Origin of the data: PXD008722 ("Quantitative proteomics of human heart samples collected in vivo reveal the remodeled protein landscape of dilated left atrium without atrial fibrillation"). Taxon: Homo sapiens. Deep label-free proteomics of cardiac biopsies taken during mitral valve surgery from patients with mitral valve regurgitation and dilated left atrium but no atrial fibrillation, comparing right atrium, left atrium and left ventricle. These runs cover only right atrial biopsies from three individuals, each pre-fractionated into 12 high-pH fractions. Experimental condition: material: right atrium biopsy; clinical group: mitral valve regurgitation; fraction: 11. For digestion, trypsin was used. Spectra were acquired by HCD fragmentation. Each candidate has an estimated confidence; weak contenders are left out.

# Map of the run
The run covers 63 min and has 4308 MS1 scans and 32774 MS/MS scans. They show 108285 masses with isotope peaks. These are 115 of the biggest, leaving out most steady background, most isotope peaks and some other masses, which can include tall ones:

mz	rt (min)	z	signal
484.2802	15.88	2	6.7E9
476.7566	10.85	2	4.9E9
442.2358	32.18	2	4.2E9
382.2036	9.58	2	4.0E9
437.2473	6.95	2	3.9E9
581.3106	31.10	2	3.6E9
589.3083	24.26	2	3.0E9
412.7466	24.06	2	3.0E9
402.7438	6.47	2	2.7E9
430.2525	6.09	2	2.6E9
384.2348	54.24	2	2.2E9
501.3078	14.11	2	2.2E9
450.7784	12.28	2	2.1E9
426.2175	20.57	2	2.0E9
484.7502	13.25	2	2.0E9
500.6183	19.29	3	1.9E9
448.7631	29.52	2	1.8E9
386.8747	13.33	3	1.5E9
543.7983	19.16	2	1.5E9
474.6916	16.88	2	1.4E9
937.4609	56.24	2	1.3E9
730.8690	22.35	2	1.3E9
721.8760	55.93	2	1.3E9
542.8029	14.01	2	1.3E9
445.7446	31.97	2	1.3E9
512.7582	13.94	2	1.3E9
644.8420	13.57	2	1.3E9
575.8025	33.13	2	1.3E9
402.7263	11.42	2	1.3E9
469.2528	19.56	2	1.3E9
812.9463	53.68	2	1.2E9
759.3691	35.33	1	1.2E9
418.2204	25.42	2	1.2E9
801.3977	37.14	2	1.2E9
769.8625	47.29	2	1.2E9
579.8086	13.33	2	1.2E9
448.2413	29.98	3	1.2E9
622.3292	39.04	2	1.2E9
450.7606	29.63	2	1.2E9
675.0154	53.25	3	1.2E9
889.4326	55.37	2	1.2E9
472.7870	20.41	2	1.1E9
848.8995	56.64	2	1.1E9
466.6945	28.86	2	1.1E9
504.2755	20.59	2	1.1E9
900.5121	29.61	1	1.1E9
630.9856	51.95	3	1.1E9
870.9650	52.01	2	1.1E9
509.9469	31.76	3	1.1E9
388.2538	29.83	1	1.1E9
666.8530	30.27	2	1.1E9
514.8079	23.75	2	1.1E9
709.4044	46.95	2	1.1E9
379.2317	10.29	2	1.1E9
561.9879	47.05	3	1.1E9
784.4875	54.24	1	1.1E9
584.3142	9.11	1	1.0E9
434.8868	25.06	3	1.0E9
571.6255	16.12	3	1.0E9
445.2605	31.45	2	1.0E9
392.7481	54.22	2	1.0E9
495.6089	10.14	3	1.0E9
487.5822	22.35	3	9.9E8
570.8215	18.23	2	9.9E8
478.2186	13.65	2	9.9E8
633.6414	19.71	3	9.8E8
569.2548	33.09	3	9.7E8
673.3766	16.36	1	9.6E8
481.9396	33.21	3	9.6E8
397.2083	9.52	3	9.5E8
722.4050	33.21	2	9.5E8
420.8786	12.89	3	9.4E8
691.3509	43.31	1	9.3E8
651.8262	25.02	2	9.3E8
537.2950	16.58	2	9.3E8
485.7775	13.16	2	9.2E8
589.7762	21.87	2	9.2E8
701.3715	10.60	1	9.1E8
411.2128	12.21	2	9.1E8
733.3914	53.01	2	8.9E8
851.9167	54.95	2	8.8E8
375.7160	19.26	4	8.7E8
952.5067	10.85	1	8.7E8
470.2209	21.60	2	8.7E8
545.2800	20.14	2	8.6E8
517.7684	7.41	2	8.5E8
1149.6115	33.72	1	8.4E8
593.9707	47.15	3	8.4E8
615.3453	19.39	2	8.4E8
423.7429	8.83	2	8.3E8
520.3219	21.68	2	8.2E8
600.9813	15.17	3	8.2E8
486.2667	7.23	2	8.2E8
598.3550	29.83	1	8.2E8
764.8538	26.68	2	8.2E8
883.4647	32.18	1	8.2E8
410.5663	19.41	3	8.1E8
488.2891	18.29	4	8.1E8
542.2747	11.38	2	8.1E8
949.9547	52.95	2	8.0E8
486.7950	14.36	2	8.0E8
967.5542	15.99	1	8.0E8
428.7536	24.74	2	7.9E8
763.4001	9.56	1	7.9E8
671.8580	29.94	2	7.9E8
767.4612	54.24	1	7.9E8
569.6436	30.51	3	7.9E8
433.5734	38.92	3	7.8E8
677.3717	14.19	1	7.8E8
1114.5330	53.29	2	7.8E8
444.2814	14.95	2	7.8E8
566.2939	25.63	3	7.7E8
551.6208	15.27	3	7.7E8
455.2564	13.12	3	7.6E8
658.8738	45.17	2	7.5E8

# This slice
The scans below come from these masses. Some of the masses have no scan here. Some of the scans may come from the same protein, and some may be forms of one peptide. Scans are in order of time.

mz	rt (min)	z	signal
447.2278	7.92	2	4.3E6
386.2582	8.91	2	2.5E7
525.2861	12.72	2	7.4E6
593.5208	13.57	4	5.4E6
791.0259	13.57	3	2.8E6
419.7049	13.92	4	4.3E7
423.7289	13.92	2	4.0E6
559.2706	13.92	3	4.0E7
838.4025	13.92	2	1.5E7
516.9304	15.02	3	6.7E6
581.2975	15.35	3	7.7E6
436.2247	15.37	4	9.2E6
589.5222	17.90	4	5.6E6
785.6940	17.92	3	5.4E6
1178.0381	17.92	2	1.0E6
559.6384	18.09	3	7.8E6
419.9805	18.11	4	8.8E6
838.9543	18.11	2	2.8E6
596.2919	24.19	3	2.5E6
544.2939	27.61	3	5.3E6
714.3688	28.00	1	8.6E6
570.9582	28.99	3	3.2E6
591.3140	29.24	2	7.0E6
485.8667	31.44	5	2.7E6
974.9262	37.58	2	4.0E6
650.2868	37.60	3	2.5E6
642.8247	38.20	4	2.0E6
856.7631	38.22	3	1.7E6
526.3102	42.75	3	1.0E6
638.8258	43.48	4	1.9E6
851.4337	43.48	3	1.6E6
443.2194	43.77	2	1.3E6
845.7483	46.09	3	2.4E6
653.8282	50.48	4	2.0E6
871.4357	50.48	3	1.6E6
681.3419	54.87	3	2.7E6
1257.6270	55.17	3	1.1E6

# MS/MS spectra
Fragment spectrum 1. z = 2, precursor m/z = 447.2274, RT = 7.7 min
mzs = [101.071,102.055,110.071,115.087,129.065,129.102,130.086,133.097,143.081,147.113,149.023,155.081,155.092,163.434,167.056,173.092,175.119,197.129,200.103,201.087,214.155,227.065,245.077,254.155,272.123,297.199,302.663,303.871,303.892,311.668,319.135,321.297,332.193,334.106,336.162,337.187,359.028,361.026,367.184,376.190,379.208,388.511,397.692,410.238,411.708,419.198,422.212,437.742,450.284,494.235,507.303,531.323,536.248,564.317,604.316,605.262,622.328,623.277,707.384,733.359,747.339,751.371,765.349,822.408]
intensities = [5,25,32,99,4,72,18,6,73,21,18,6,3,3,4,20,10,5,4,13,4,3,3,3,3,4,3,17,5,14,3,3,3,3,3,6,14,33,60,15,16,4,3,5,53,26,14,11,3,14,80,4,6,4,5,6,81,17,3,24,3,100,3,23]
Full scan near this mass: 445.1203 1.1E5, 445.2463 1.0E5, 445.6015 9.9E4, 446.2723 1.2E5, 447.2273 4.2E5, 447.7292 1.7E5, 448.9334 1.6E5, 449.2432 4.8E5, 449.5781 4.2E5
Top candidate: AAEDGFRK, 99%
Peak assignments:
751.371: y6
115.087: a2
622.328: y5
507.303: y4
143.081: b2
129.102: y1-18
367.184: y6-18(2+)
411.708: y7(2+)
102.055: imm. E
733.359: y6-18
822.408: y7
147.113: y1
173.092: int AE-28
130.086: y1-17
376.190: y6(2+)
311.668: y5(2+)
201.087: int AE
604.316: y5-18
450.284: y3
245.077: int ED
227.065: int ED-18
254.155: y4(2+)
747.339: b7
302.663: y5-18(2+)
272.123: b3

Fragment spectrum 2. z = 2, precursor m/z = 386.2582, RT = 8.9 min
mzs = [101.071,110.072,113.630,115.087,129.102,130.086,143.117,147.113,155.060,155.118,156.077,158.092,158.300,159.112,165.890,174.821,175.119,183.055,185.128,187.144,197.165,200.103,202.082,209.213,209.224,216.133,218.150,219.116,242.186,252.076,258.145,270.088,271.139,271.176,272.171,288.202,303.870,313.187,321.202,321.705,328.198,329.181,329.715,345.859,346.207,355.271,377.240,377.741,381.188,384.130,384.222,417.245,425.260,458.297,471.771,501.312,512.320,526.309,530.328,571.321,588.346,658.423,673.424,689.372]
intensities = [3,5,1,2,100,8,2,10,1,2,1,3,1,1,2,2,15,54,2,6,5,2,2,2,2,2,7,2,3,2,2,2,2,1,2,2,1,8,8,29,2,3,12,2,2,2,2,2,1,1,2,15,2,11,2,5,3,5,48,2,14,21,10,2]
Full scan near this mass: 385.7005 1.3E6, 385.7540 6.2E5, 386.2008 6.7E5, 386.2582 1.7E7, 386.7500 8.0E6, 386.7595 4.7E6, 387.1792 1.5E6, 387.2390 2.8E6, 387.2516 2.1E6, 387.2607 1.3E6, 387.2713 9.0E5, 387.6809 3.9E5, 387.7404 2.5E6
Top candidate: IKLAQAK, 99%
Peak assignments:
129.102: y1-18
530.328: y5
658.423: y6
417.245: y4
329.715: y6(2+)
147.113: y1
313.187: int LAQ
321.202: y6-17(2+)
130.086: y1-17
218.150: y2
101.071: imm. Q
329.181: y3-17
242.186: b2
346.207: y3
271.139: int AQA
384.222: int LAQA
355.271: b3
328.198: y3-18
377.741: precursor-17(2+)

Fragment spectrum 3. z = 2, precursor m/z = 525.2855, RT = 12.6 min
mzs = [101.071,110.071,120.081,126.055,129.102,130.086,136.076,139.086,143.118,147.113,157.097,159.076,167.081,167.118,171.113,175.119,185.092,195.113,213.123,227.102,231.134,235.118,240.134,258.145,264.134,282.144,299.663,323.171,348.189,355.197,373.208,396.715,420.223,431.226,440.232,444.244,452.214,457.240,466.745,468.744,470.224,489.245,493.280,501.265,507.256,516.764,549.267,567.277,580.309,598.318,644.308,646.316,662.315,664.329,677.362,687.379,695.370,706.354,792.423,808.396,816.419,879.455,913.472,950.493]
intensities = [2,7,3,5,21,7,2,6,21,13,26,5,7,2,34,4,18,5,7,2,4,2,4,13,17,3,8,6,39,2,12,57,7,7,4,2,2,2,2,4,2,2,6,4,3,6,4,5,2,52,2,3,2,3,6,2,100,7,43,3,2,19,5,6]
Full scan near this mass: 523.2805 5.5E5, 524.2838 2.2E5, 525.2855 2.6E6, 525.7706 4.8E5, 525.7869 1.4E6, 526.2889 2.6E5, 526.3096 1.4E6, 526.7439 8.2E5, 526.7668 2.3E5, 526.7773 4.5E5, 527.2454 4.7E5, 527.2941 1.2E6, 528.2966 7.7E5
Top candidate: VASPPPGAPEK, 99%
Peak assignments:
695.370: y7
396.715: y8(2+)
598.318: y6
792.423: y8
348.189: y7(2+)
171.113: b2
157.097: int SP-28
143.118: a2
129.102: y1-18
879.455: y9
185.092: int SP
264.134: int SPP-18
258.145: b3
147.113: y1
373.208: y3
299.663: y6(2+)
420.223: int PPPGA
431.226: y9-18(2+)
167.081: int SP-18
130.086: y1-17
323.171: int PPGA
677.362: b8
950.493: y10
195.113: int PP
159.076: int AS
240.134: b3-18
440.232: y9(2+)
549.267: int PPGAPE
501.265: y5
282.144: int SPP
167.118: int PP-28
355.197: b4
227.102: int PE
444.244: y4
580.309: y6-18
466.745: y10-18(2+)
452.214: int PGAPE

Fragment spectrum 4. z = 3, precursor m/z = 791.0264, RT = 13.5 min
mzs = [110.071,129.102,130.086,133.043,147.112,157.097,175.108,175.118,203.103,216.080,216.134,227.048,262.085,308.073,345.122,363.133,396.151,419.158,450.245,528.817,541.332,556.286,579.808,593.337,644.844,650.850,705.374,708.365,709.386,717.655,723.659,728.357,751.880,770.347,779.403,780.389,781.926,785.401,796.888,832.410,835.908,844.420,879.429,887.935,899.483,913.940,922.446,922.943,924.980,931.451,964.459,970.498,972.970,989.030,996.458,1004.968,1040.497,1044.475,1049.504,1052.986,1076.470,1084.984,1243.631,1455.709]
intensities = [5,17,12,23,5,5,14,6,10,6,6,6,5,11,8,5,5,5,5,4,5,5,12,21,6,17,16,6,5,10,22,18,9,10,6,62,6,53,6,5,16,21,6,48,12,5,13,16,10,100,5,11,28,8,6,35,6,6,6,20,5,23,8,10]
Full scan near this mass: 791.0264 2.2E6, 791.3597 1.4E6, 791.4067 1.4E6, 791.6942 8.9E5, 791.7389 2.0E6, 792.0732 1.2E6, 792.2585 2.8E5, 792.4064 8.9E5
Top candidate: TTC[+57.0215]M[+15.9949]SSQGSDDEQIKRENIR, 99%
Peak assignments:
931.451: y16(2+)
780.389: y13(2+)
887.935: y15(2+)
1004.968: y17(2+)
972.970: y17-64(2+)
133.043: imm. C(cam)
1084.984: y18(2+)
723.659: y18(3+)
593.337: y9(2+)
844.420: y14(2+)
1052.986: y18-64(2+)
650.850: y10(2+)
835.908: y14-17(2+)
922.943: y16-17(2+)
175.108: a2
922.446: y16-18(2+)
308.073: int C[+57.0215]M[+15.9949]
203.103: b2
751.880: y12(2+)
345.122: b3-18
996.458: y17-17(2+)
175.118: y1
879.429: y15-17(2+)
708.365: y11(2+)
262.085: int TC[+57.0215]
1076.470: y18-17(2+)
363.133: b3
528.817: y8(2+)

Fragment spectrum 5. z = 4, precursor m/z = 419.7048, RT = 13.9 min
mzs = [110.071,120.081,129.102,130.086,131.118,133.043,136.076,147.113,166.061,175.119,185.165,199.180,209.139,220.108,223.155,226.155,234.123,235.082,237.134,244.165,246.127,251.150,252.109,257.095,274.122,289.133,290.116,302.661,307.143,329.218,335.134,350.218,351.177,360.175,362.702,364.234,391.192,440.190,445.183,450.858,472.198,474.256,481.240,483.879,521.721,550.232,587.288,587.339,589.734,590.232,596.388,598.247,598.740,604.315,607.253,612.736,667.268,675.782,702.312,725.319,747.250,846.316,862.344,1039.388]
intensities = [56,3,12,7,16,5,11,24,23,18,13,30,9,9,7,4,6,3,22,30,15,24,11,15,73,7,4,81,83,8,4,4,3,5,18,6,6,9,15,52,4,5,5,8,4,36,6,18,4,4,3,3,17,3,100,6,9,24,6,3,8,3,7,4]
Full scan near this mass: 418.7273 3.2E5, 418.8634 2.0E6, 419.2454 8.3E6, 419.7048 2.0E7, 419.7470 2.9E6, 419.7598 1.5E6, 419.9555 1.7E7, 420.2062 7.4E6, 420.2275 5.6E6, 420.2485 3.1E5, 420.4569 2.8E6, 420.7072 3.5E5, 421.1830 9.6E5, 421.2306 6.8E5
Top candidate: LIVHNGYC[+57.0215]DGRSER, 99%
Peak assignments:
607.253: y10(2+)
302.661: y5(2+)
110.071: imm. H
450.858: y11(3+)
550.232: y9(2+)
199.180: a2
675.782: y11(2+)
237.134: int VH
175.119: y1
598.740: y10-17(2+)
136.076: imm. Y
252.109: int HN
209.139: int VH-28
667.268: y11-17(2+)
440.190: y7(2+)
483.879: y12(3+)
862.344: y7-17
702.312: y6-17
587.288: y5-17
391.192: y3
133.043: imm. C(cam)
360.175: y6(2+)
350.218: int IVH
521.721: y8(2+)
335.134: int NGY
725.319: y12(2+)
604.315: y5
351.177: int VHN
598.247: y10-18(2+)

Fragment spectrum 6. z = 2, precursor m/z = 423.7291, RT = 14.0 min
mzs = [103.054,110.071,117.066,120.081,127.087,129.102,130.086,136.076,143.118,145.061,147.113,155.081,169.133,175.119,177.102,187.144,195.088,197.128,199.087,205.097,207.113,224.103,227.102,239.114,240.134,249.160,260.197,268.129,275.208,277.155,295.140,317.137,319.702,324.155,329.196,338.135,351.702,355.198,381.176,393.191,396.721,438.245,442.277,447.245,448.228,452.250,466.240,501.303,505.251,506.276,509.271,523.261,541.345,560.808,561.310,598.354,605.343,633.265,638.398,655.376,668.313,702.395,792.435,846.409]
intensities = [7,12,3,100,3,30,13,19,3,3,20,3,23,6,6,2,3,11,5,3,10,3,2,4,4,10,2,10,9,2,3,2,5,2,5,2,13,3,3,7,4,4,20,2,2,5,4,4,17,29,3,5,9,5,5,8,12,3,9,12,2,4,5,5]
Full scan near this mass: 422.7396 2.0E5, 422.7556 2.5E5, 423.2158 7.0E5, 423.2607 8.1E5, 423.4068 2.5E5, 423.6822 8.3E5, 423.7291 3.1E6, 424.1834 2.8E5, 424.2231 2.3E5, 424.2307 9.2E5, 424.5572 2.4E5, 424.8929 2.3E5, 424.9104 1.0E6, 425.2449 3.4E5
Top candidate: GSPVLAM[+15.9949]R, 90%
Peak assignments:
506.276: y4
442.277: y4-64
351.702: y6(2+)
605.343: y5
541.345: y5-64
638.398: y6-64
393.191: y3
175.119: y1
319.702: y6-64(2+)
329.196: y3-64
702.395: y6
117.066: a2
145.061: b2
224.103: b3-18

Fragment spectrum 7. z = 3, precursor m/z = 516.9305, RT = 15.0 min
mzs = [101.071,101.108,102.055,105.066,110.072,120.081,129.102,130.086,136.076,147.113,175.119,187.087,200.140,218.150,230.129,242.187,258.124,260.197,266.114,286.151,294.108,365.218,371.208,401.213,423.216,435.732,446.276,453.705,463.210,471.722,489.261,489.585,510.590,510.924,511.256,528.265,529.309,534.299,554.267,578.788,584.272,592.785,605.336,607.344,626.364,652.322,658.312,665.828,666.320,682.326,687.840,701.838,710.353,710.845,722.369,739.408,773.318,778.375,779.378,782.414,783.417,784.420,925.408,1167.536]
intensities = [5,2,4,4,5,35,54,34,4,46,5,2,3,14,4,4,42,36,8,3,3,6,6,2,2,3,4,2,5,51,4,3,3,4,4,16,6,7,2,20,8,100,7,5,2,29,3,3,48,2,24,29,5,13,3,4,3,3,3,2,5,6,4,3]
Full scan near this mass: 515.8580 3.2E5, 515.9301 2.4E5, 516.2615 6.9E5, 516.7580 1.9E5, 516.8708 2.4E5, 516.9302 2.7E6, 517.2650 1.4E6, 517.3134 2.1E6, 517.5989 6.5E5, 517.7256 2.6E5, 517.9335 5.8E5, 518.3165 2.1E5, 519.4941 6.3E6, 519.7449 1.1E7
Top candidate: REREQQDLEFAK, 99%
Peak assignments:
592.785: b9(2+)
129.102: y1-18
471.722: b7(2+)
666.320: b10(2+)
147.113: y1
120.081: imm. F
130.086: y1-17
701.838: b11(2+)
687.840: y11-18(2+)
528.265: b8(2+)
218.150: y2
584.272: b9-17(2+)
365.218: y3
463.210: b7-17(2+)
607.344: y5
101.071: imm. Q
511.256: precursor-17(3+)
925.408: b7-17
510.924: precursor-18(3+)
102.055: imm. E
286.151: b2
1167.536: b9-17
722.369: y6
200.140: y2-18
554.267: y9(2+)
101.108: imm. K
682.326: b5-17

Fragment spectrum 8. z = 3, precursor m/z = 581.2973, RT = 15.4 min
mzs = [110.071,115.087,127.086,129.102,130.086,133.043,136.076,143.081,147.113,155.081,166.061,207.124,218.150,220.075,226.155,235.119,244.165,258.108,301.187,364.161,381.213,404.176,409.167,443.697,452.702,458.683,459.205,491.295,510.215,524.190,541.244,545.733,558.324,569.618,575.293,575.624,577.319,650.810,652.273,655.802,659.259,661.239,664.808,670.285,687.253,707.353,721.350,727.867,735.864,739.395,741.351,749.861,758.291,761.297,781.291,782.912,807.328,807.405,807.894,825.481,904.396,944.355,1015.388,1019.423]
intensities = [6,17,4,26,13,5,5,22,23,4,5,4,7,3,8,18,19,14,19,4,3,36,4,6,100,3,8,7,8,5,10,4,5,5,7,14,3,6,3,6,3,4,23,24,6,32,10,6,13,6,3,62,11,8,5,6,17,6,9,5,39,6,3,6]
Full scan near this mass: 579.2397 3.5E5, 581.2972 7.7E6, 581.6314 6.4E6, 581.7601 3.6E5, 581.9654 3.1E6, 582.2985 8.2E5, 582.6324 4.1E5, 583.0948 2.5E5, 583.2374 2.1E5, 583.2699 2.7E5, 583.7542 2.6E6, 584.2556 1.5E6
Top candidate: C[+57.0215]SGQRGDRGPIGSIGPK, 99%
Peak assignments:
749.861: b15(2+)
129.102: y1-18
147.113: y1
664.808: b13(2+)
301.187: y3
244.165: y2
575.624: precursor-17(3+)
130.086: y1-17
721.350: b14(2+)
226.155: y2-18
761.297: b7
459.205: b8(2+)
491.295: y10(2+)
575.293: precursor-18(3+)
739.395: y15-17(2+)
782.912: y16-17(2+)
655.802: b13-18(2+)
825.481: y9
133.043: a1
558.324: y6
220.075: a2
741.351: b15-17(2+)
577.319: y12(2+)

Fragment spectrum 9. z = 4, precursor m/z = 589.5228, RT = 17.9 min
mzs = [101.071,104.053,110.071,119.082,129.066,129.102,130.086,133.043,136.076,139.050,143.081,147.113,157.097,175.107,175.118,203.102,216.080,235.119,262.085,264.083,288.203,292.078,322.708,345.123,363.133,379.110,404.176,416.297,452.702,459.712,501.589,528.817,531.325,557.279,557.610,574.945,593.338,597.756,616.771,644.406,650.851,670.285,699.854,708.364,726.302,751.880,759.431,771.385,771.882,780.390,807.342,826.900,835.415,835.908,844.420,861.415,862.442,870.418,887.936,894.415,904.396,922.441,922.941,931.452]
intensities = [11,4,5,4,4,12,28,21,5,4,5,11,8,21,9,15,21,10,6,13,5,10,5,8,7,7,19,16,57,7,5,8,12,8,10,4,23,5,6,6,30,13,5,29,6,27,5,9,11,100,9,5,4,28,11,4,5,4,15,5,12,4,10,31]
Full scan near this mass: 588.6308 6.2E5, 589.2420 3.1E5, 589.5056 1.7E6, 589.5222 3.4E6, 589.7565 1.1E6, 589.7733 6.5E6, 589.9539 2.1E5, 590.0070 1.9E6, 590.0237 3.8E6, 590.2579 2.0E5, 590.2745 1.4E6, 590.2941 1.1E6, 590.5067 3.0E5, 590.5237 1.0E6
Compared with scan 4, the neutral mass is about 16.00 Da lighter. Shared peaks include scan 4's y9(2+), y10(2+), y11(2+), y12(2+), y13(2+), y14(2+), y15(2+) and y16(2+).
Top candidate: TTC[+57.0215]MSSQGSDDEQIKRENIR, 99%
Peak assignments:
780.390: y13(2+)
931.452: y16(2+)
650.851: y10(2+)
708.364: y11(2+)
835.908: y14-17(2+)
751.880: y12(2+)
593.338: y9(2+)
133.043: imm. C(cam)
175.107: a2
887.936: y15(2+)
203.102: b2
264.083: int C[+57.0215]M-28
771.882: y13-17(2+)
844.420: y14(2+)
101.071: imm. Q
922.941: y16-17(2+)
292.078: int C[+57.0215]M
175.118: y1
771.385: y13-18(2+)
345.123: b3-18
528.817: y8(2+)
363.133: b3
379.110: int C[+57.0215]MS
262.085: int TC[+57.0215]
288.203: y2
699.854: y11-17(2+)
501.589: y12(3+)
104.053: imm. M
835.415: y14-18(2+)
922.441: y16-18(2+)

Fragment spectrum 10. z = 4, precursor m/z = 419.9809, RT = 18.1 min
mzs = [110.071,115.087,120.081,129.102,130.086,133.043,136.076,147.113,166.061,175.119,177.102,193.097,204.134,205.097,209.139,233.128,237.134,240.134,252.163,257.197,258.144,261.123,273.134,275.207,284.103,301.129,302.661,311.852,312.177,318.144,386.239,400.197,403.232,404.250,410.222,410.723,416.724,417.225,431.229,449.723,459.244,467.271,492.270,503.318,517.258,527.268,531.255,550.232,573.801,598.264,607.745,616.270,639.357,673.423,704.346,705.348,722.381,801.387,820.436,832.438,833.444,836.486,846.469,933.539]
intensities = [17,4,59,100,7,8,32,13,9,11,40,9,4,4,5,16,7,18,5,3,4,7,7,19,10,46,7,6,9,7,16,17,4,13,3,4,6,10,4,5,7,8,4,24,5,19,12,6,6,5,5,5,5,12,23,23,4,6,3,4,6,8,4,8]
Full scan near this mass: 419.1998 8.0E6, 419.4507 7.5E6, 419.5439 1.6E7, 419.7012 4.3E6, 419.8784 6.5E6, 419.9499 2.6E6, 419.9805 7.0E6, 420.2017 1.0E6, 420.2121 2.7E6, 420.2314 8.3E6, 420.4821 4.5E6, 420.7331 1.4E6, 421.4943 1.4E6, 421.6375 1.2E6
Top candidate: YHVSEKPYGIVEKK, 99%
Peak assignments:
129.102: y1-18
301.129: b2
136.076: imm. Y
503.318: y4
275.207: y2
110.071: imm. H
400.197: b3
386.239: y3-18
404.250: y3
147.113: y1
673.423: y6
531.255: b9(2+)
836.486: y7
933.539: y8
467.271: y8(2+)
130.086: y1-17
273.134: a2
318.144: int PYG
311.852: y8(3+)
639.357: y11(2+)
252.163: y4(2+)
616.270: b5
598.264: b5-18
431.229: int PYGI
257.197: y2-18

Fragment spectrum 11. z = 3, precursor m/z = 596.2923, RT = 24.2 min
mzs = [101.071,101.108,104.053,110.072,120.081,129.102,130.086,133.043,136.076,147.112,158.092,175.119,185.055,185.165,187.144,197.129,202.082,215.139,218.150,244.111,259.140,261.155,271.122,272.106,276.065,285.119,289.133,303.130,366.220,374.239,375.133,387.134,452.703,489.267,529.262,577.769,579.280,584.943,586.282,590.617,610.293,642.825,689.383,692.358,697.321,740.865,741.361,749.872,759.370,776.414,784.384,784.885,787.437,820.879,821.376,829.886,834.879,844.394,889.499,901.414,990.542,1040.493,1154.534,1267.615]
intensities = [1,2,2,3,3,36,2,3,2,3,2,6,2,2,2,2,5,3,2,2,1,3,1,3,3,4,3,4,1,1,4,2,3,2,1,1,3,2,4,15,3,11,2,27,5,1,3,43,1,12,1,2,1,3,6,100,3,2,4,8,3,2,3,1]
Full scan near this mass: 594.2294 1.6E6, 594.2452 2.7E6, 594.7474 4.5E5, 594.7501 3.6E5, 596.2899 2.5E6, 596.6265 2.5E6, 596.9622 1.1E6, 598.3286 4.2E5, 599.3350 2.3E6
Top candidate: KC[+57.0215]DVLNRGFSGYNTR, 99%
Peak assignments:
829.886: y14(2+)
749.872: y13(2+)
692.358: y12(2+)
590.617: precursor-17(3+)
642.825: y11(2+)
901.414: y8
821.376: y14-17(2+)
175.119: y1
697.321: y6
375.133: int C[+57.0215]DV
586.282: y10(2+)
120.081: imm. F
276.065: int C[+57.0215]D
133.043: imm. C(cam)
610.293: y5
289.133: b2
272.106: b2-17
1154.534: y10-17
820.879: y14-18(2+)
741.361: y13-17(2+)
101.108: a1
387.134: b3-17
844.394: y7
136.076: imm. Y
1040.493: y9-17
158.092: y1-17
1267.615: y11-17
529.262: y9(2+)
259.140: y2-17
271.122: b2-18
577.769: y10-17(2+)
740.865: y13-18(2+)
Further peaks fit a co-eluting peptide: SNTISTVDLNK, charge 2, m/z 596.31; its peaks: y1 147.112, b2 202.082, y2 261.155, b3 303.130, y3 374.239, y4 489.267, y6 689.383, y7 776.414, y8 889.499, y9 990.542

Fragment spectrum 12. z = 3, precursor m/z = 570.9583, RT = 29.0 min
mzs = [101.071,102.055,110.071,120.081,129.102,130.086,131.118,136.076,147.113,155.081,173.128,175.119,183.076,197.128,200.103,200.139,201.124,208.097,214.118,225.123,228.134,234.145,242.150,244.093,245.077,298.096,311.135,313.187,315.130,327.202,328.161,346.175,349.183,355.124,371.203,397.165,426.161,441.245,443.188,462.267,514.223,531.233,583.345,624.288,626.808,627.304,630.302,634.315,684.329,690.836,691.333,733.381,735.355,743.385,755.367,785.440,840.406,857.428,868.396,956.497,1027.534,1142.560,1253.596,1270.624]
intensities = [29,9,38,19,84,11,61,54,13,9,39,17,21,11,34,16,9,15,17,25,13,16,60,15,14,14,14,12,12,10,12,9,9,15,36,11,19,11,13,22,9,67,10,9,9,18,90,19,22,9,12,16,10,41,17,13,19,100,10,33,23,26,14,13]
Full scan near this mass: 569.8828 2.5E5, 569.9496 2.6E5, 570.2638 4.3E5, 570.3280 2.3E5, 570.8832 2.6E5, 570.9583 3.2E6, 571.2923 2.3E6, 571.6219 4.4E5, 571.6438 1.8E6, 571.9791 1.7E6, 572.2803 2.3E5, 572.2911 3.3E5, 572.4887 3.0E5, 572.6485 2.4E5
Top candidate: LQAQQDAVNIVC[+57.0215]HSK, 99%
Peak assignments:
857.428: y7
630.302: y5
129.102: y1-18
531.233: y4
242.150: b2
743.385: y6
110.071: imm. H
371.203: y3
200.103: int QA
956.497: y8
101.071: imm. Q
1142.560: y10
225.123: b2-17
1027.534: y9
684.329: b6
840.406: y7-17
627.304: y11-17(2+)
755.367: b7
214.118: int VN
234.145: y2
200.139: int NI-28
244.093: int QD
1253.596: y11-17
298.096: int C[+57.0215]H
443.188: int AQQD
1270.624: y11
147.113: y1
228.134: int NI
691.333: y12-17(2+)
328.161: int QAQ
315.130: int QDA
313.187: b3
397.165: int VC[+57.0215]H
130.086: y1-17
441.245: b4
735.355: y13(2+)
327.202: int VNI
690.836: y12-18(2+)
626.808: y11-18(2+)

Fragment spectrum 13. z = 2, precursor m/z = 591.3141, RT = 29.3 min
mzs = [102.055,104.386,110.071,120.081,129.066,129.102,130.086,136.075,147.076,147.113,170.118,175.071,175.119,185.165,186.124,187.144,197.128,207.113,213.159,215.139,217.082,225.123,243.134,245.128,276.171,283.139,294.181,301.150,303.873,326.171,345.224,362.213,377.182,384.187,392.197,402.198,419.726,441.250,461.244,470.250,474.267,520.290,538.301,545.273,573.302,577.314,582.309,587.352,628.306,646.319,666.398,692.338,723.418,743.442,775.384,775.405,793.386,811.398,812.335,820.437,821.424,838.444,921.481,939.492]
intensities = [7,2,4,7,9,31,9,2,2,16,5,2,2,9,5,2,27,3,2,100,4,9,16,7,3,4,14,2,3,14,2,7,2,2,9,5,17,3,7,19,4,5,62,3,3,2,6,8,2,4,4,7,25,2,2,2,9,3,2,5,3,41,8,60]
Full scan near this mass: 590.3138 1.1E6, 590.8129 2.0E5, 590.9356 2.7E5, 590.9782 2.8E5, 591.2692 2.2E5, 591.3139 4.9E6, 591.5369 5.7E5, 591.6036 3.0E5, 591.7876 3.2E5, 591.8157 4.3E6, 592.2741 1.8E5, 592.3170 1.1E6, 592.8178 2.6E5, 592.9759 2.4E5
Top candidate: IETIPNGYFK, 65%; else IETPINGYFK, 5%
Peak assignments (first sequence):
215.139: a2
939.492: y8
838.444: y7
129.102: y1-18
470.250: y8(2+)
419.726: y7(2+)
147.113: y1
243.134: b2
326.171: b3-18
294.181: y2
225.123: b2-18
130.086: y1-17
921.481: y8-18
461.244: y8-18(2+)
120.081: imm. F
102.055: imm. E
582.309: precursor-18(2+)
276.171: y2-18
821.424: y7-17
628.306: y5
136.075: imm. Y

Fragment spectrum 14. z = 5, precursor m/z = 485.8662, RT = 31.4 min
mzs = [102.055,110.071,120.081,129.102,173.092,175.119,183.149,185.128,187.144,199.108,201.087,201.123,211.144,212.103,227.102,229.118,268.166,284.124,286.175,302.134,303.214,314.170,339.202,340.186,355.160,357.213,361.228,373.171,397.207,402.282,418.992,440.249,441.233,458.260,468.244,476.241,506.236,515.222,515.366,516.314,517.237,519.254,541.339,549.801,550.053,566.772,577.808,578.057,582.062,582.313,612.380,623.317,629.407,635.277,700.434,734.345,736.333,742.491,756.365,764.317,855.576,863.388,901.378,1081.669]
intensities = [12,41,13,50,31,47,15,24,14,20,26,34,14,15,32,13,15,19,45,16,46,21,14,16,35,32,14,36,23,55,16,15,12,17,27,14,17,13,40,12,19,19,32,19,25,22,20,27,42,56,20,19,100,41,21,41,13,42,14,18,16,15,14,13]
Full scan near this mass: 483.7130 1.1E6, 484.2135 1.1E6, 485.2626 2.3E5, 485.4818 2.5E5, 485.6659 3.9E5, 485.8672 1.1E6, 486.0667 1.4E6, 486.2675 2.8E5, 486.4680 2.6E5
Top candidate: VESRFDEHQSKPEILNLVKR as its M+1 isotope, 99%
Peak assignments:
629.407: y5
402.282: y3
175.119: y1
303.214: y2
742.491: y6
110.071: imm. H
734.345: b6
515.366: y4
201.123: a2
541.339: y9(2+)
612.380: y5-17
506.236: int SRFD
340.186: int PEI
855.576: y7
863.388: b7
361.228: y9(3+)
1081.669: y9
229.118: b2
120.081: imm. F
102.055: imm. E

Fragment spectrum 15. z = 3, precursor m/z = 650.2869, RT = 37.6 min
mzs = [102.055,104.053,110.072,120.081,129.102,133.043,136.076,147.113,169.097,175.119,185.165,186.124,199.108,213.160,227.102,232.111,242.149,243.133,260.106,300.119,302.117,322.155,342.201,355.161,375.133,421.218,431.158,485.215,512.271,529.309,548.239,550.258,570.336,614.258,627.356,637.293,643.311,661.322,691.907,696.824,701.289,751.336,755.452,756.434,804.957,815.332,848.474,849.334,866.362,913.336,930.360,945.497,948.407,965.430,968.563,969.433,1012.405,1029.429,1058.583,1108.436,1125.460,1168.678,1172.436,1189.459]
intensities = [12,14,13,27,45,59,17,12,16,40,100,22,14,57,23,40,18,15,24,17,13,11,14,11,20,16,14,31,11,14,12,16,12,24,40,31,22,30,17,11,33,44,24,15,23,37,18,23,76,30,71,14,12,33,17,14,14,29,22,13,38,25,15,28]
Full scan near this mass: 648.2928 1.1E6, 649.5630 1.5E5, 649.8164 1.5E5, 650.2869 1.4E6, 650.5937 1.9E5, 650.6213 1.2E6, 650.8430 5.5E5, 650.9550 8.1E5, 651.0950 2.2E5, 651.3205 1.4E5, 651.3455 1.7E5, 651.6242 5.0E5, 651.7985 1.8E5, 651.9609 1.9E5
Top candidate: VLESTMVC[+57.0215]VDNSEYM[+15.9949]R, 99%
Peak assignments:
185.165: a2
866.362: y7-64
930.360: y7
133.043: imm. C(cam)
213.160: b2
751.336: y6-64
175.119: y1
1125.460: y9-64
815.332: y6
701.289: y5
965.430: y8-64
637.293: y5-64
485.215: y3
661.322: b6
913.336: y7-17
1029.429: y8
1189.459: y9
614.258: y4
643.311: b6-18
375.133: int C[+57.0215]VD
136.076: imm. Y
421.218: y3-64
550.258: y4-64
1172.436: y9-17
342.201: b3
104.053: imm. M
1012.405: y8-17
102.055: imm. E
512.271: b5-18
322.155: y2

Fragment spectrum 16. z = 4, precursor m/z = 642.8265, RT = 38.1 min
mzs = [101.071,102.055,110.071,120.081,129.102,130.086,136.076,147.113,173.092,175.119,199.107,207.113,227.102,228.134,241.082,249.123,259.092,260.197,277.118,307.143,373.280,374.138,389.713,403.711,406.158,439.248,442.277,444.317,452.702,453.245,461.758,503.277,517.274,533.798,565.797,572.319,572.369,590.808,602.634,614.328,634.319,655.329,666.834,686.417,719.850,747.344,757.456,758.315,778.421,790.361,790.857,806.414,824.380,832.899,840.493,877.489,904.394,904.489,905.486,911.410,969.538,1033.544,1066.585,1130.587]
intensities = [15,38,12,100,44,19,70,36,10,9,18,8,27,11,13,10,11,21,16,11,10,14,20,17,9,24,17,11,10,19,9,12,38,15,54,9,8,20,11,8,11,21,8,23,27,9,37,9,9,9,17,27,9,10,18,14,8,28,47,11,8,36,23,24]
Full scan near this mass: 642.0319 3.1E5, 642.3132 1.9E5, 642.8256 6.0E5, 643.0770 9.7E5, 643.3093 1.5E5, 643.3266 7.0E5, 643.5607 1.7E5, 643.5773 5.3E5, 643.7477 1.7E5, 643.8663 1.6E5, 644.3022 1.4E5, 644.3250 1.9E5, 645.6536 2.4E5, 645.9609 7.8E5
Top candidate: RKTGEAYVQFEEPEM[+15.9949]ANQALLK, 99%
Peak assignments:
120.081: imm. F
136.076: imm. Y
565.797: y10(2+)
905.486: b8
129.102: y1-18
102.055: imm. E
517.274: b9(2+)
757.456: y7
1033.544: b9
147.113: y1
904.489: y8
227.102: int EP
806.414: b7
719.850: b12(2+)
1130.587: y10
686.417: y6
1066.585: y10-64
655.329: b11(2+)
260.197: y2
590.808: b10(2+)
453.245: b8(2+)
130.086: y1-17
840.493: y8-64
199.107: int EP-28
403.711: b7(2+)
277.118: int FE
101.071: imm. Q
533.798: y10-64(2+)
877.489: a8
374.138: int PEM[+15.9949]
241.082: int EE-18
259.092: int EE
228.134: int VQ
444.317: y4
373.280: y3
832.899: b14(2+)
249.123: int FE-28
572.319: b5
778.421: a7
824.380: b14-17(2+)
406.158: int FEE
969.538: y9-64

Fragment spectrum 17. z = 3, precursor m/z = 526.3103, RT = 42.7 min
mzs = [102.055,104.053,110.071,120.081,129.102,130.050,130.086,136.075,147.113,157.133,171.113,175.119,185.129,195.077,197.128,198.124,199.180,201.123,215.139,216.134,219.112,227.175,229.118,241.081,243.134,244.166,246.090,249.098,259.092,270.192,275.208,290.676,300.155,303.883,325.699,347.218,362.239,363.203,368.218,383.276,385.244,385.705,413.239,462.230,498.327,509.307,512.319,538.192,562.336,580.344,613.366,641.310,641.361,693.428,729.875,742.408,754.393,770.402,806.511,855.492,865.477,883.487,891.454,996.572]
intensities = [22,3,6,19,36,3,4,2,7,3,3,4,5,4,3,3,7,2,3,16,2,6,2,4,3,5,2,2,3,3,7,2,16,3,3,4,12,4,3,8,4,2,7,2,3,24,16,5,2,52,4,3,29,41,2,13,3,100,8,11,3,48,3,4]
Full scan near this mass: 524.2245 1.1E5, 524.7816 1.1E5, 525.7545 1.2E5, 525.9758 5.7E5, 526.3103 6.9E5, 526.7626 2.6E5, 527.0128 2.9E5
Top candidate: RLLEEEIIAFSKK as its M+1 isotope, 99%
Peak assignments:
770.402: b6
580.344: y5
883.487: b7
693.428: y6
129.102: y1-18
641.361: b5
509.307: y4
102.055: imm. E
120.081: imm. F
512.319: b4
216.134: int SK
742.408: a6
362.239: y3
855.492: a7
806.511: y7
383.276: b3
199.180: int LL-28
275.208: y2
147.113: y1
227.175: int LL
185.129: int IA
130.086: y1-17
347.218: y6(2+)
241.081: int EE-18
996.572: b8
363.203: int FSK
613.366: a5
865.477: b7-18
259.092: int EE
243.134: int LE
157.133: int IA-28
198.124: int SK-18
215.139: int LE-28
270.192: b2
385.705: b6(2+)
219.112: int AF
290.676: y5(2+)
562.336: y5-18

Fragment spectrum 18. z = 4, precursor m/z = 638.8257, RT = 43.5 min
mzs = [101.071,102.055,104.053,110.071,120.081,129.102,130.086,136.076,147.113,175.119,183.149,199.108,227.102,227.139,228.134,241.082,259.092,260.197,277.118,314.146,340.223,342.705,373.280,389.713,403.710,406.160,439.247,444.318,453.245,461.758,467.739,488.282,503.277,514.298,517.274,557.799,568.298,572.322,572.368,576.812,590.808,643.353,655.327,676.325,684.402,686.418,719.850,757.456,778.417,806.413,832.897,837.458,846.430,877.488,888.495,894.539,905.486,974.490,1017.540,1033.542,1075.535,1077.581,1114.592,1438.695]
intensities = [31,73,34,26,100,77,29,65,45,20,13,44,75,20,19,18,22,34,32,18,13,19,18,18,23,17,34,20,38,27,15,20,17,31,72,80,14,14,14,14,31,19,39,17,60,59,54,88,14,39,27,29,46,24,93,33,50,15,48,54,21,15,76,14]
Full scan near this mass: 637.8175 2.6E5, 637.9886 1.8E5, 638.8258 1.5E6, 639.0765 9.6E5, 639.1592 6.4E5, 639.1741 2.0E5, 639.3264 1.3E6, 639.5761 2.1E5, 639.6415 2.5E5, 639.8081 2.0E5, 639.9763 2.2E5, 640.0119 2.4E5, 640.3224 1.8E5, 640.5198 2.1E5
Against scan 16, the neutral mass is about 16.00 Da lighter. The peaks in common include that scan's b12(2+), b14(2+), y1, y2, y3, y4, y6 and y7. Moved by the same mass, divided by the ion's charge: that scan's y8 to 888.495, y10 to 1114.592, y10(2+) to 557.799.
Top candidate: RKTGEAYVQFEEPEMANQALLK, 99%
Peak assignments:
120.081: imm. F
888.495: y8
757.456: y7
557.799: y10(2+)
129.102: y1-18
1114.592: y10
227.102: int EP
102.055: imm. E
517.274: b9(2+)
136.076: imm. Y
686.418: y6
1033.542: b9
719.850: b12(2+)
905.486: b8
1017.540: y9
147.113: y1
199.108: int EP-28
655.327: b11(2+)
806.413: b7
453.245: b8(2+)
104.053: imm. M
260.197: y2
277.118: int FE
101.071: imm. Q
590.808: b10(2+)
130.086: y1-17
832.897: b14(2+)
877.488: a8
403.710: b7(2+)
259.092: int EE
444.318: y4
228.134: int VQ
643.353: b6
241.082: int EE-18
314.146: int ANQ
373.280: y3
406.160: int FEE
778.417: a7
1438.695: b12

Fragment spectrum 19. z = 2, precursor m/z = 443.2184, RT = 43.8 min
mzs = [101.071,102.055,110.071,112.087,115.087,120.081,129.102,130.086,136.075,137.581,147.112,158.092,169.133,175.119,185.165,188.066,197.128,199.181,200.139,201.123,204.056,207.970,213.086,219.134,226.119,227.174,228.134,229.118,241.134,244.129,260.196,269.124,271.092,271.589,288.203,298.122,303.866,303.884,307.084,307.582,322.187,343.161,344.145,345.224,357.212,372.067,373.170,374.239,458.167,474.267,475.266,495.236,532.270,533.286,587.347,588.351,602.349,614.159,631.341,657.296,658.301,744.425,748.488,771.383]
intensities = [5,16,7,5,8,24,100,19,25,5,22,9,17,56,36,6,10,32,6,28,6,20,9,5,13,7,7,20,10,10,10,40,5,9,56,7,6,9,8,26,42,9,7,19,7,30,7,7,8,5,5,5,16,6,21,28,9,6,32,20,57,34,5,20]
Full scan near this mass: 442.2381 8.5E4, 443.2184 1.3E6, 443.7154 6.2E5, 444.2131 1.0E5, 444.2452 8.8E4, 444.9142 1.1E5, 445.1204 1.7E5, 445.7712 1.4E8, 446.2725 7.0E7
Top candidate: no reliable match

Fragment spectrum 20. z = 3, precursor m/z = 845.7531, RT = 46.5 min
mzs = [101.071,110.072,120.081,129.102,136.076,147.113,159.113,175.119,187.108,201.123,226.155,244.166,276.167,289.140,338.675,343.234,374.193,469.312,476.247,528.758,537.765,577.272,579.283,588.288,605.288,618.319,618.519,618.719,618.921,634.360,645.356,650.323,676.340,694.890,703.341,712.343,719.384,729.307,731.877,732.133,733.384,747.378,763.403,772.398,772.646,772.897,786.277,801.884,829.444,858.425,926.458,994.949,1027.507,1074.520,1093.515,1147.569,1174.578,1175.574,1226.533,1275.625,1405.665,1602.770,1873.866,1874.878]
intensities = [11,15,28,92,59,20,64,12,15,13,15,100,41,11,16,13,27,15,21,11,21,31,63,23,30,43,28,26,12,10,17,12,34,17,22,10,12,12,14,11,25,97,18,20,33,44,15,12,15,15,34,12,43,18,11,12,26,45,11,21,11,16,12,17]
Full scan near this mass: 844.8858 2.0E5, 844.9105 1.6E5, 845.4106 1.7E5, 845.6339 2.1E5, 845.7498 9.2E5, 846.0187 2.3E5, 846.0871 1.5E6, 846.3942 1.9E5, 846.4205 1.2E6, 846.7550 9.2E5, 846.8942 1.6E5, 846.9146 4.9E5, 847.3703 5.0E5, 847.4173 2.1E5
Top candidate: SVPPSASHVAPTETFTYEW[+3.9949]TVPK, 85%
Peak assignments:
244.166: y2
129.102: y1-18
159.113: a2
579.283: y9-17(2+)
136.076: imm. Y
1027.507: y8
926.458: y7
577.272: int PPSASH
120.081: imm. F
1174.578: y9
1275.625: y10
147.113: y1
763.403: y6
1602.770: y13
226.155: y2-18
110.072: imm. H
187.108: b2
343.234: y3
801.884: y13(2+)
634.360: y5

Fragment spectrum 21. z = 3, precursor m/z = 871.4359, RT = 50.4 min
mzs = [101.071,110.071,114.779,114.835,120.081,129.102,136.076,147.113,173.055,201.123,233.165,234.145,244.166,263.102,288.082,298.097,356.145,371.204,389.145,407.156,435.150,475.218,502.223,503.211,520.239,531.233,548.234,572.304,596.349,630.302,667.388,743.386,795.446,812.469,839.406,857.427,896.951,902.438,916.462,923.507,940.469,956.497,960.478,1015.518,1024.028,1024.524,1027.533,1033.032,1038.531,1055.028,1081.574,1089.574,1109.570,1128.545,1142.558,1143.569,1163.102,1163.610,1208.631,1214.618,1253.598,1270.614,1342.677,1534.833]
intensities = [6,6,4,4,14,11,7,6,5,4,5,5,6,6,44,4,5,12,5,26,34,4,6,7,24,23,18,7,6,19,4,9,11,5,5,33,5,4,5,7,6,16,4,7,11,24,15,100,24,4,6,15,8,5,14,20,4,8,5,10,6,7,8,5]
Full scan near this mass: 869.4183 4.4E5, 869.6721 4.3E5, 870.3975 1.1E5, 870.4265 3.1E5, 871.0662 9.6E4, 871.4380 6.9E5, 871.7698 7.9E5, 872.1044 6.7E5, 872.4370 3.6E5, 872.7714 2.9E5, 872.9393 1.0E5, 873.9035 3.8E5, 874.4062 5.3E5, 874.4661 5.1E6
Relative to scan 12, this peptide measures about 901.43 Da heavier. Recurring here: that scan's y4, y5, y6, y7, y8, y9, y10 and y11. Shifted by that mass: scan 12's b2 to 1143.569 (b10 here), b3 to 1214.618 (b11 here), b4 to 1342.677 (b12 here).
Top candidate: N[+0.9840]GDFLPTRLQAQQDAVNIVC[+57.0215]HSK, 98%
Peak assignments:
1033.032: y18(2+)
288.082: b3
435.150: b4
857.427: y7
407.156: a4
1024.524: y18-17(2+)
520.239: a5
531.233: y4
1143.569: b10
630.302: y5
548.234: b5
956.497: y8
1027.533: y9
1089.574: y19(2+)
1142.558: y10
120.081: imm. F
371.204: y3
129.102: y1-18
1024.028: y18-18(2+)
1214.618: b11
743.386: y6
1163.610: y20(2+) 13C
1342.677: b12
1015.518: b9
1270.614: y11
110.071: imm. H
147.113: y1
596.349: int PTRLQ
101.071: imm. Q
1253.598: y11-17
263.102: int DF
173.055: b2
234.145: y2
667.388: int PTRLQA
902.438: b8
1163.102: y20(2+)
298.097: int C[+57.0215]H

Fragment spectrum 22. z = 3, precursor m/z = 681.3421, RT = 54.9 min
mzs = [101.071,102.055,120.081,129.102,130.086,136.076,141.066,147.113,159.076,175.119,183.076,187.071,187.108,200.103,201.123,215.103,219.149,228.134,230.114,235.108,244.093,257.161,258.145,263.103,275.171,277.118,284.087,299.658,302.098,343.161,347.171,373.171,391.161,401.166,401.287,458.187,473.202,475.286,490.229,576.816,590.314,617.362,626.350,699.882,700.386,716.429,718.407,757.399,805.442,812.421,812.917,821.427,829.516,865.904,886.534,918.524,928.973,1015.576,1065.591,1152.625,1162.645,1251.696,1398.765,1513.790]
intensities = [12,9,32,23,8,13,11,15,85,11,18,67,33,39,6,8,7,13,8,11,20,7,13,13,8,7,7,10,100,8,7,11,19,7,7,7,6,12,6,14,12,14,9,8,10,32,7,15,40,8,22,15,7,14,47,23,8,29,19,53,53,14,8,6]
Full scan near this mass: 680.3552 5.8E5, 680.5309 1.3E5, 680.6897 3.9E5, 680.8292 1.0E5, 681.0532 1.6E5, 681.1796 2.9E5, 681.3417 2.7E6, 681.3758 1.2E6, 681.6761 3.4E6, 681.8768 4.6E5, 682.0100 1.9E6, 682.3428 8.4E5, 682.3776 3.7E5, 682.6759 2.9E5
Top candidate: DADVQN[+0.9840]FVSFISKDSIQK, 98%
Peak assignments:
302.098: b3
159.076: a2
187.071: b2
1152.625: y10
805.442: y7
187.108: int VS
120.081: imm. F
129.102: y1-18
918.524: y8
812.917: y14-17(2+)
244.093: int QN[+0.9840]
391.161: int QN[+0.9840]F
1065.591: y9
147.113: y1
757.399: y13(2+)
821.427: y14(2+)
576.816: y10(2+)
1251.696: y11
258.145: y2-17
228.134: int VQ
263.103: int N[+0.9840]F
475.286: y4
101.071: imm. Q
590.314: y5
235.108: int SF
373.171: a4
700.386: y12(2+) 13C
626.350: y11(2+)
699.882: y12(2+)
275.171: y2
130.086: y1-17
343.161: int DVQ
215.103: int DV
812.421: y14-18(2+)
1398.765: y12
401.166: b4
718.407: y6
458.187: int DVQN[+0.9840]
257.161: y2-18
284.087: b3-18
1513.790: y13
490.229: int VQN[+0.9840]F
201.123: int IS

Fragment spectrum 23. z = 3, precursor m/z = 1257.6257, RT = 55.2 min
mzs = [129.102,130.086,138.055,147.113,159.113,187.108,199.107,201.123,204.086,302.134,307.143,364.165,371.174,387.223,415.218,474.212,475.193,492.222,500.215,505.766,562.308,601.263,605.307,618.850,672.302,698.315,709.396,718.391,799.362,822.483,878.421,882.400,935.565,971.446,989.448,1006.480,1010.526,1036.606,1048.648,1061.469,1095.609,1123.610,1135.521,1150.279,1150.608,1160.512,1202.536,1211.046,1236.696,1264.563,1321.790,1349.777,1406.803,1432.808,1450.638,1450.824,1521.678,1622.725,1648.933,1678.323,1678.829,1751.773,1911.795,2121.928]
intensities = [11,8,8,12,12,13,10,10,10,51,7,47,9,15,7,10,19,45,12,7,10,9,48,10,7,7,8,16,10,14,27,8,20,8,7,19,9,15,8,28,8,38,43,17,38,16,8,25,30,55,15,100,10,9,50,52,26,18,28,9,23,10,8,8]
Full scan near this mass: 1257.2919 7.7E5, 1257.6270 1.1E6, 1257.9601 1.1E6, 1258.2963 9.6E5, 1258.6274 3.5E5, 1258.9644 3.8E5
Top candidate: SVDIPENRVILITPTPLC[+57.0215]ETAWEEQC[+57.0215]IIQGC[+57.0215]K as its M+1 isotope, 99%
Peak assignments:
1349.777: b12
1264.563: y10
1450.824: b13
302.134: b3
1450.638: y11
605.307: y5
364.165: y3
492.222: y4
1135.521: y9
1123.610: b10
1236.696: b11
1648.933: b15
1061.469: y17(2+)
878.421: y7
1521.678: y12
1211.046: y20(2+)
1678.829: y28(2+) 13C
475.193: y4-17
1006.480: y8
1622.725: y13
718.391: y6
1160.512: y19(2+)
1321.790: a12
387.223: a4
187.108: b2
159.113: a2
500.215: int PLC[+57.0215]E
147.113: y1
129.102: y1-18
562.308: b10(2+)
1751.773: y14
199.107: int TP
474.212: y4-18
618.850: b11(2+)
371.174: int PLC[+57.0215]
1432.808: b13-18
1678.323: y28(2+)
1010.526: b9
601.263: int PLC[+57.0215]ET
709.396: int PENRVI
2121.928: y17
1911.795: y15
1095.609: a10
1202.536: y20-17(2+)
130.086: y1-17
989.448: y8-17
698.315: int PTPLC[+57.0215]E
307.143: y2
505.766: b9(2+)
415.218: b4
672.302: int PLC[+57.0215]ETA

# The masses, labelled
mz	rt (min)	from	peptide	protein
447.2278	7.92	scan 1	AAEDGFRK	PACSIN3
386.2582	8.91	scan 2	IKLAQAK	IDH1
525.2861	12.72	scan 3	VASPPPGAPEK	SPEG
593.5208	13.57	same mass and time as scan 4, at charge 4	TTC[+57.0215]M[+15.9949]SSQGSDDEQIKRENIR	SEPTIN10
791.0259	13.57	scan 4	TTC[+57.0215]M[+15.9949]SSQGSDDEQIKRENIR	SEPTIN10
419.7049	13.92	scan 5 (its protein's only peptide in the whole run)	LIVHNGYC[+57.0215]DGRSER	RBP4 (rests on one peptide)
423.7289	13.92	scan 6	GSPVLAM[+15.9949]R	SPEG
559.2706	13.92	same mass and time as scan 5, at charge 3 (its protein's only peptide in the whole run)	LIVHNGYC[+57.0215]DGRSER	RBP4 (rests on one peptide)
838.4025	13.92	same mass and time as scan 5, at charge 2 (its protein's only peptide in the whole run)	LIVHNGYC[+57.0215]DGRSER	RBP4 (rests on one peptide)
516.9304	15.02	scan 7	REREQQDLEFAK	PSMD3
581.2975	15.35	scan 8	C[+57.0215]SGQRGDRGPIGSIGPK	COL6A3
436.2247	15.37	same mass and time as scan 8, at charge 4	C[+57.0215]SGQRGDRGPIGSIGPK	COL6A3
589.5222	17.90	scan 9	TTC[+57.0215]MSSQGSDDEQIKRENIR	SEPTIN10
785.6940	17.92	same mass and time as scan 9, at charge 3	TTC[+57.0215]MSSQGSDDEQIKRENIR	SEPTIN10
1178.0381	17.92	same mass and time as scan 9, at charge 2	TTC[+57.0215]MSSQGSDDEQIKRENIR	SEPTIN10
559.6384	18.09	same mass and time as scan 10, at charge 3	YHVSEKPYGIVEKK	NDUFB6
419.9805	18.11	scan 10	YHVSEKPYGIVEKK	NDUFB6
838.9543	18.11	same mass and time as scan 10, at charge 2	YHVSEKPYGIVEKK	NDUFB6
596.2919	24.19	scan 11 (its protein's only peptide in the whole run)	KC[+57.0215]DVLNRGFSGYNTR	IAH1 (rests on one peptide)
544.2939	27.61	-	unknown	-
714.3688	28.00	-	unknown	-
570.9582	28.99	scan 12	LQAQQDAVNIVC[+57.0215]HSK	PSMD4
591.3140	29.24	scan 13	IETIPNGYFK (uncertain)	PRELP, if the peptide is right
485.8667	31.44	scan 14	VESRFDEHQSKPEILNLVKR as its M+1 isotope	COL6A3
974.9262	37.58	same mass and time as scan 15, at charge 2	VLESTMVC[+57.0215]VDNSEYM[+15.9949]R	PSMD4
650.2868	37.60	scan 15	VLESTMVC[+57.0215]VDNSEYM[+15.9949]R	PSMD4
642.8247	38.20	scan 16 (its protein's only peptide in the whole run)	RKTGEAYVQFEEPEM[+15.9949]ANQALLK	GRSF1 (rests on one peptide)
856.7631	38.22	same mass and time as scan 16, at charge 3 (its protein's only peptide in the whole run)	RKTGEAYVQFEEPEM[+15.9949]ANQALLK	GRSF1 (rests on one peptide)
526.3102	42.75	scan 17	RLLEEEIIAFSKK as its M+1 isotope	SEPTIN10
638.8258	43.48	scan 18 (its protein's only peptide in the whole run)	RKTGEAYVQFEEPEMANQALLK	GRSF1 (rests on one peptide)
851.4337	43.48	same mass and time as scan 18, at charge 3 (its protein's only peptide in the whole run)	RKTGEAYVQFEEPEMANQALLK	GRSF1 (rests on one peptide)
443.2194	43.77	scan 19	unknown	-
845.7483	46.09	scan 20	SVPPSASHVAPTETFTYEW[+3.9949]TVPK	CP
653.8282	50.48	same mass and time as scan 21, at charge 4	N[+0.9840]GDFLPTRLQAQQDAVNIVC[+57.0215]HSK	PSMD4
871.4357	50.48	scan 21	N[+0.9840]GDFLPTRLQAQQDAVNIVC[+57.0215]HSK	PSMD4
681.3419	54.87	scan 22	DADVQN[+0.9840]FVSFISKDSIQK	ECI1
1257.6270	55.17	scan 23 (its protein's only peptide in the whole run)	SVDIPENRVILITPTPLC[+57.0215]ETAWEEQC[+57.0215]IIQGC[+57.0215]K as its M+1 isotope	IAH1 (rests on one peptide)

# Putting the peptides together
- Scans 3 and 6: 2 peptides of Striated muscle preferentially expressed protein kinase (SPEG, Q15772). These scans cover residues 2282-2292 and 2447-2454 of its 3267 residues.
- Scans 4, 9 and 17: 2 peptides of Septin-10 (SEPTIN10, Q9P0V9). These scans cover residues 20-39 and 411-423 of its 454 residues.
- Scans 8 and 14: 2 peptides of Collagen alpha-3(VI) chain (COL6A3, P12111). These scans cover residues 886-905 and 2036-2052 of its 3177 residues.
- Scans 11 and 23: 2 peptides of Isoamyl acetate-hydrolyzing esterase 1 homolog (IAH1, Q2TAA2). These scans cover residues 46-60 and 120-151 of its 248 residues.
- Scans 12, 15 and 21: 3 peptides of 26S proteasome non-ATPase regulatory subunit 4 (PSMD4, P55036). These scans cover residues 2-40 of its 377 residues.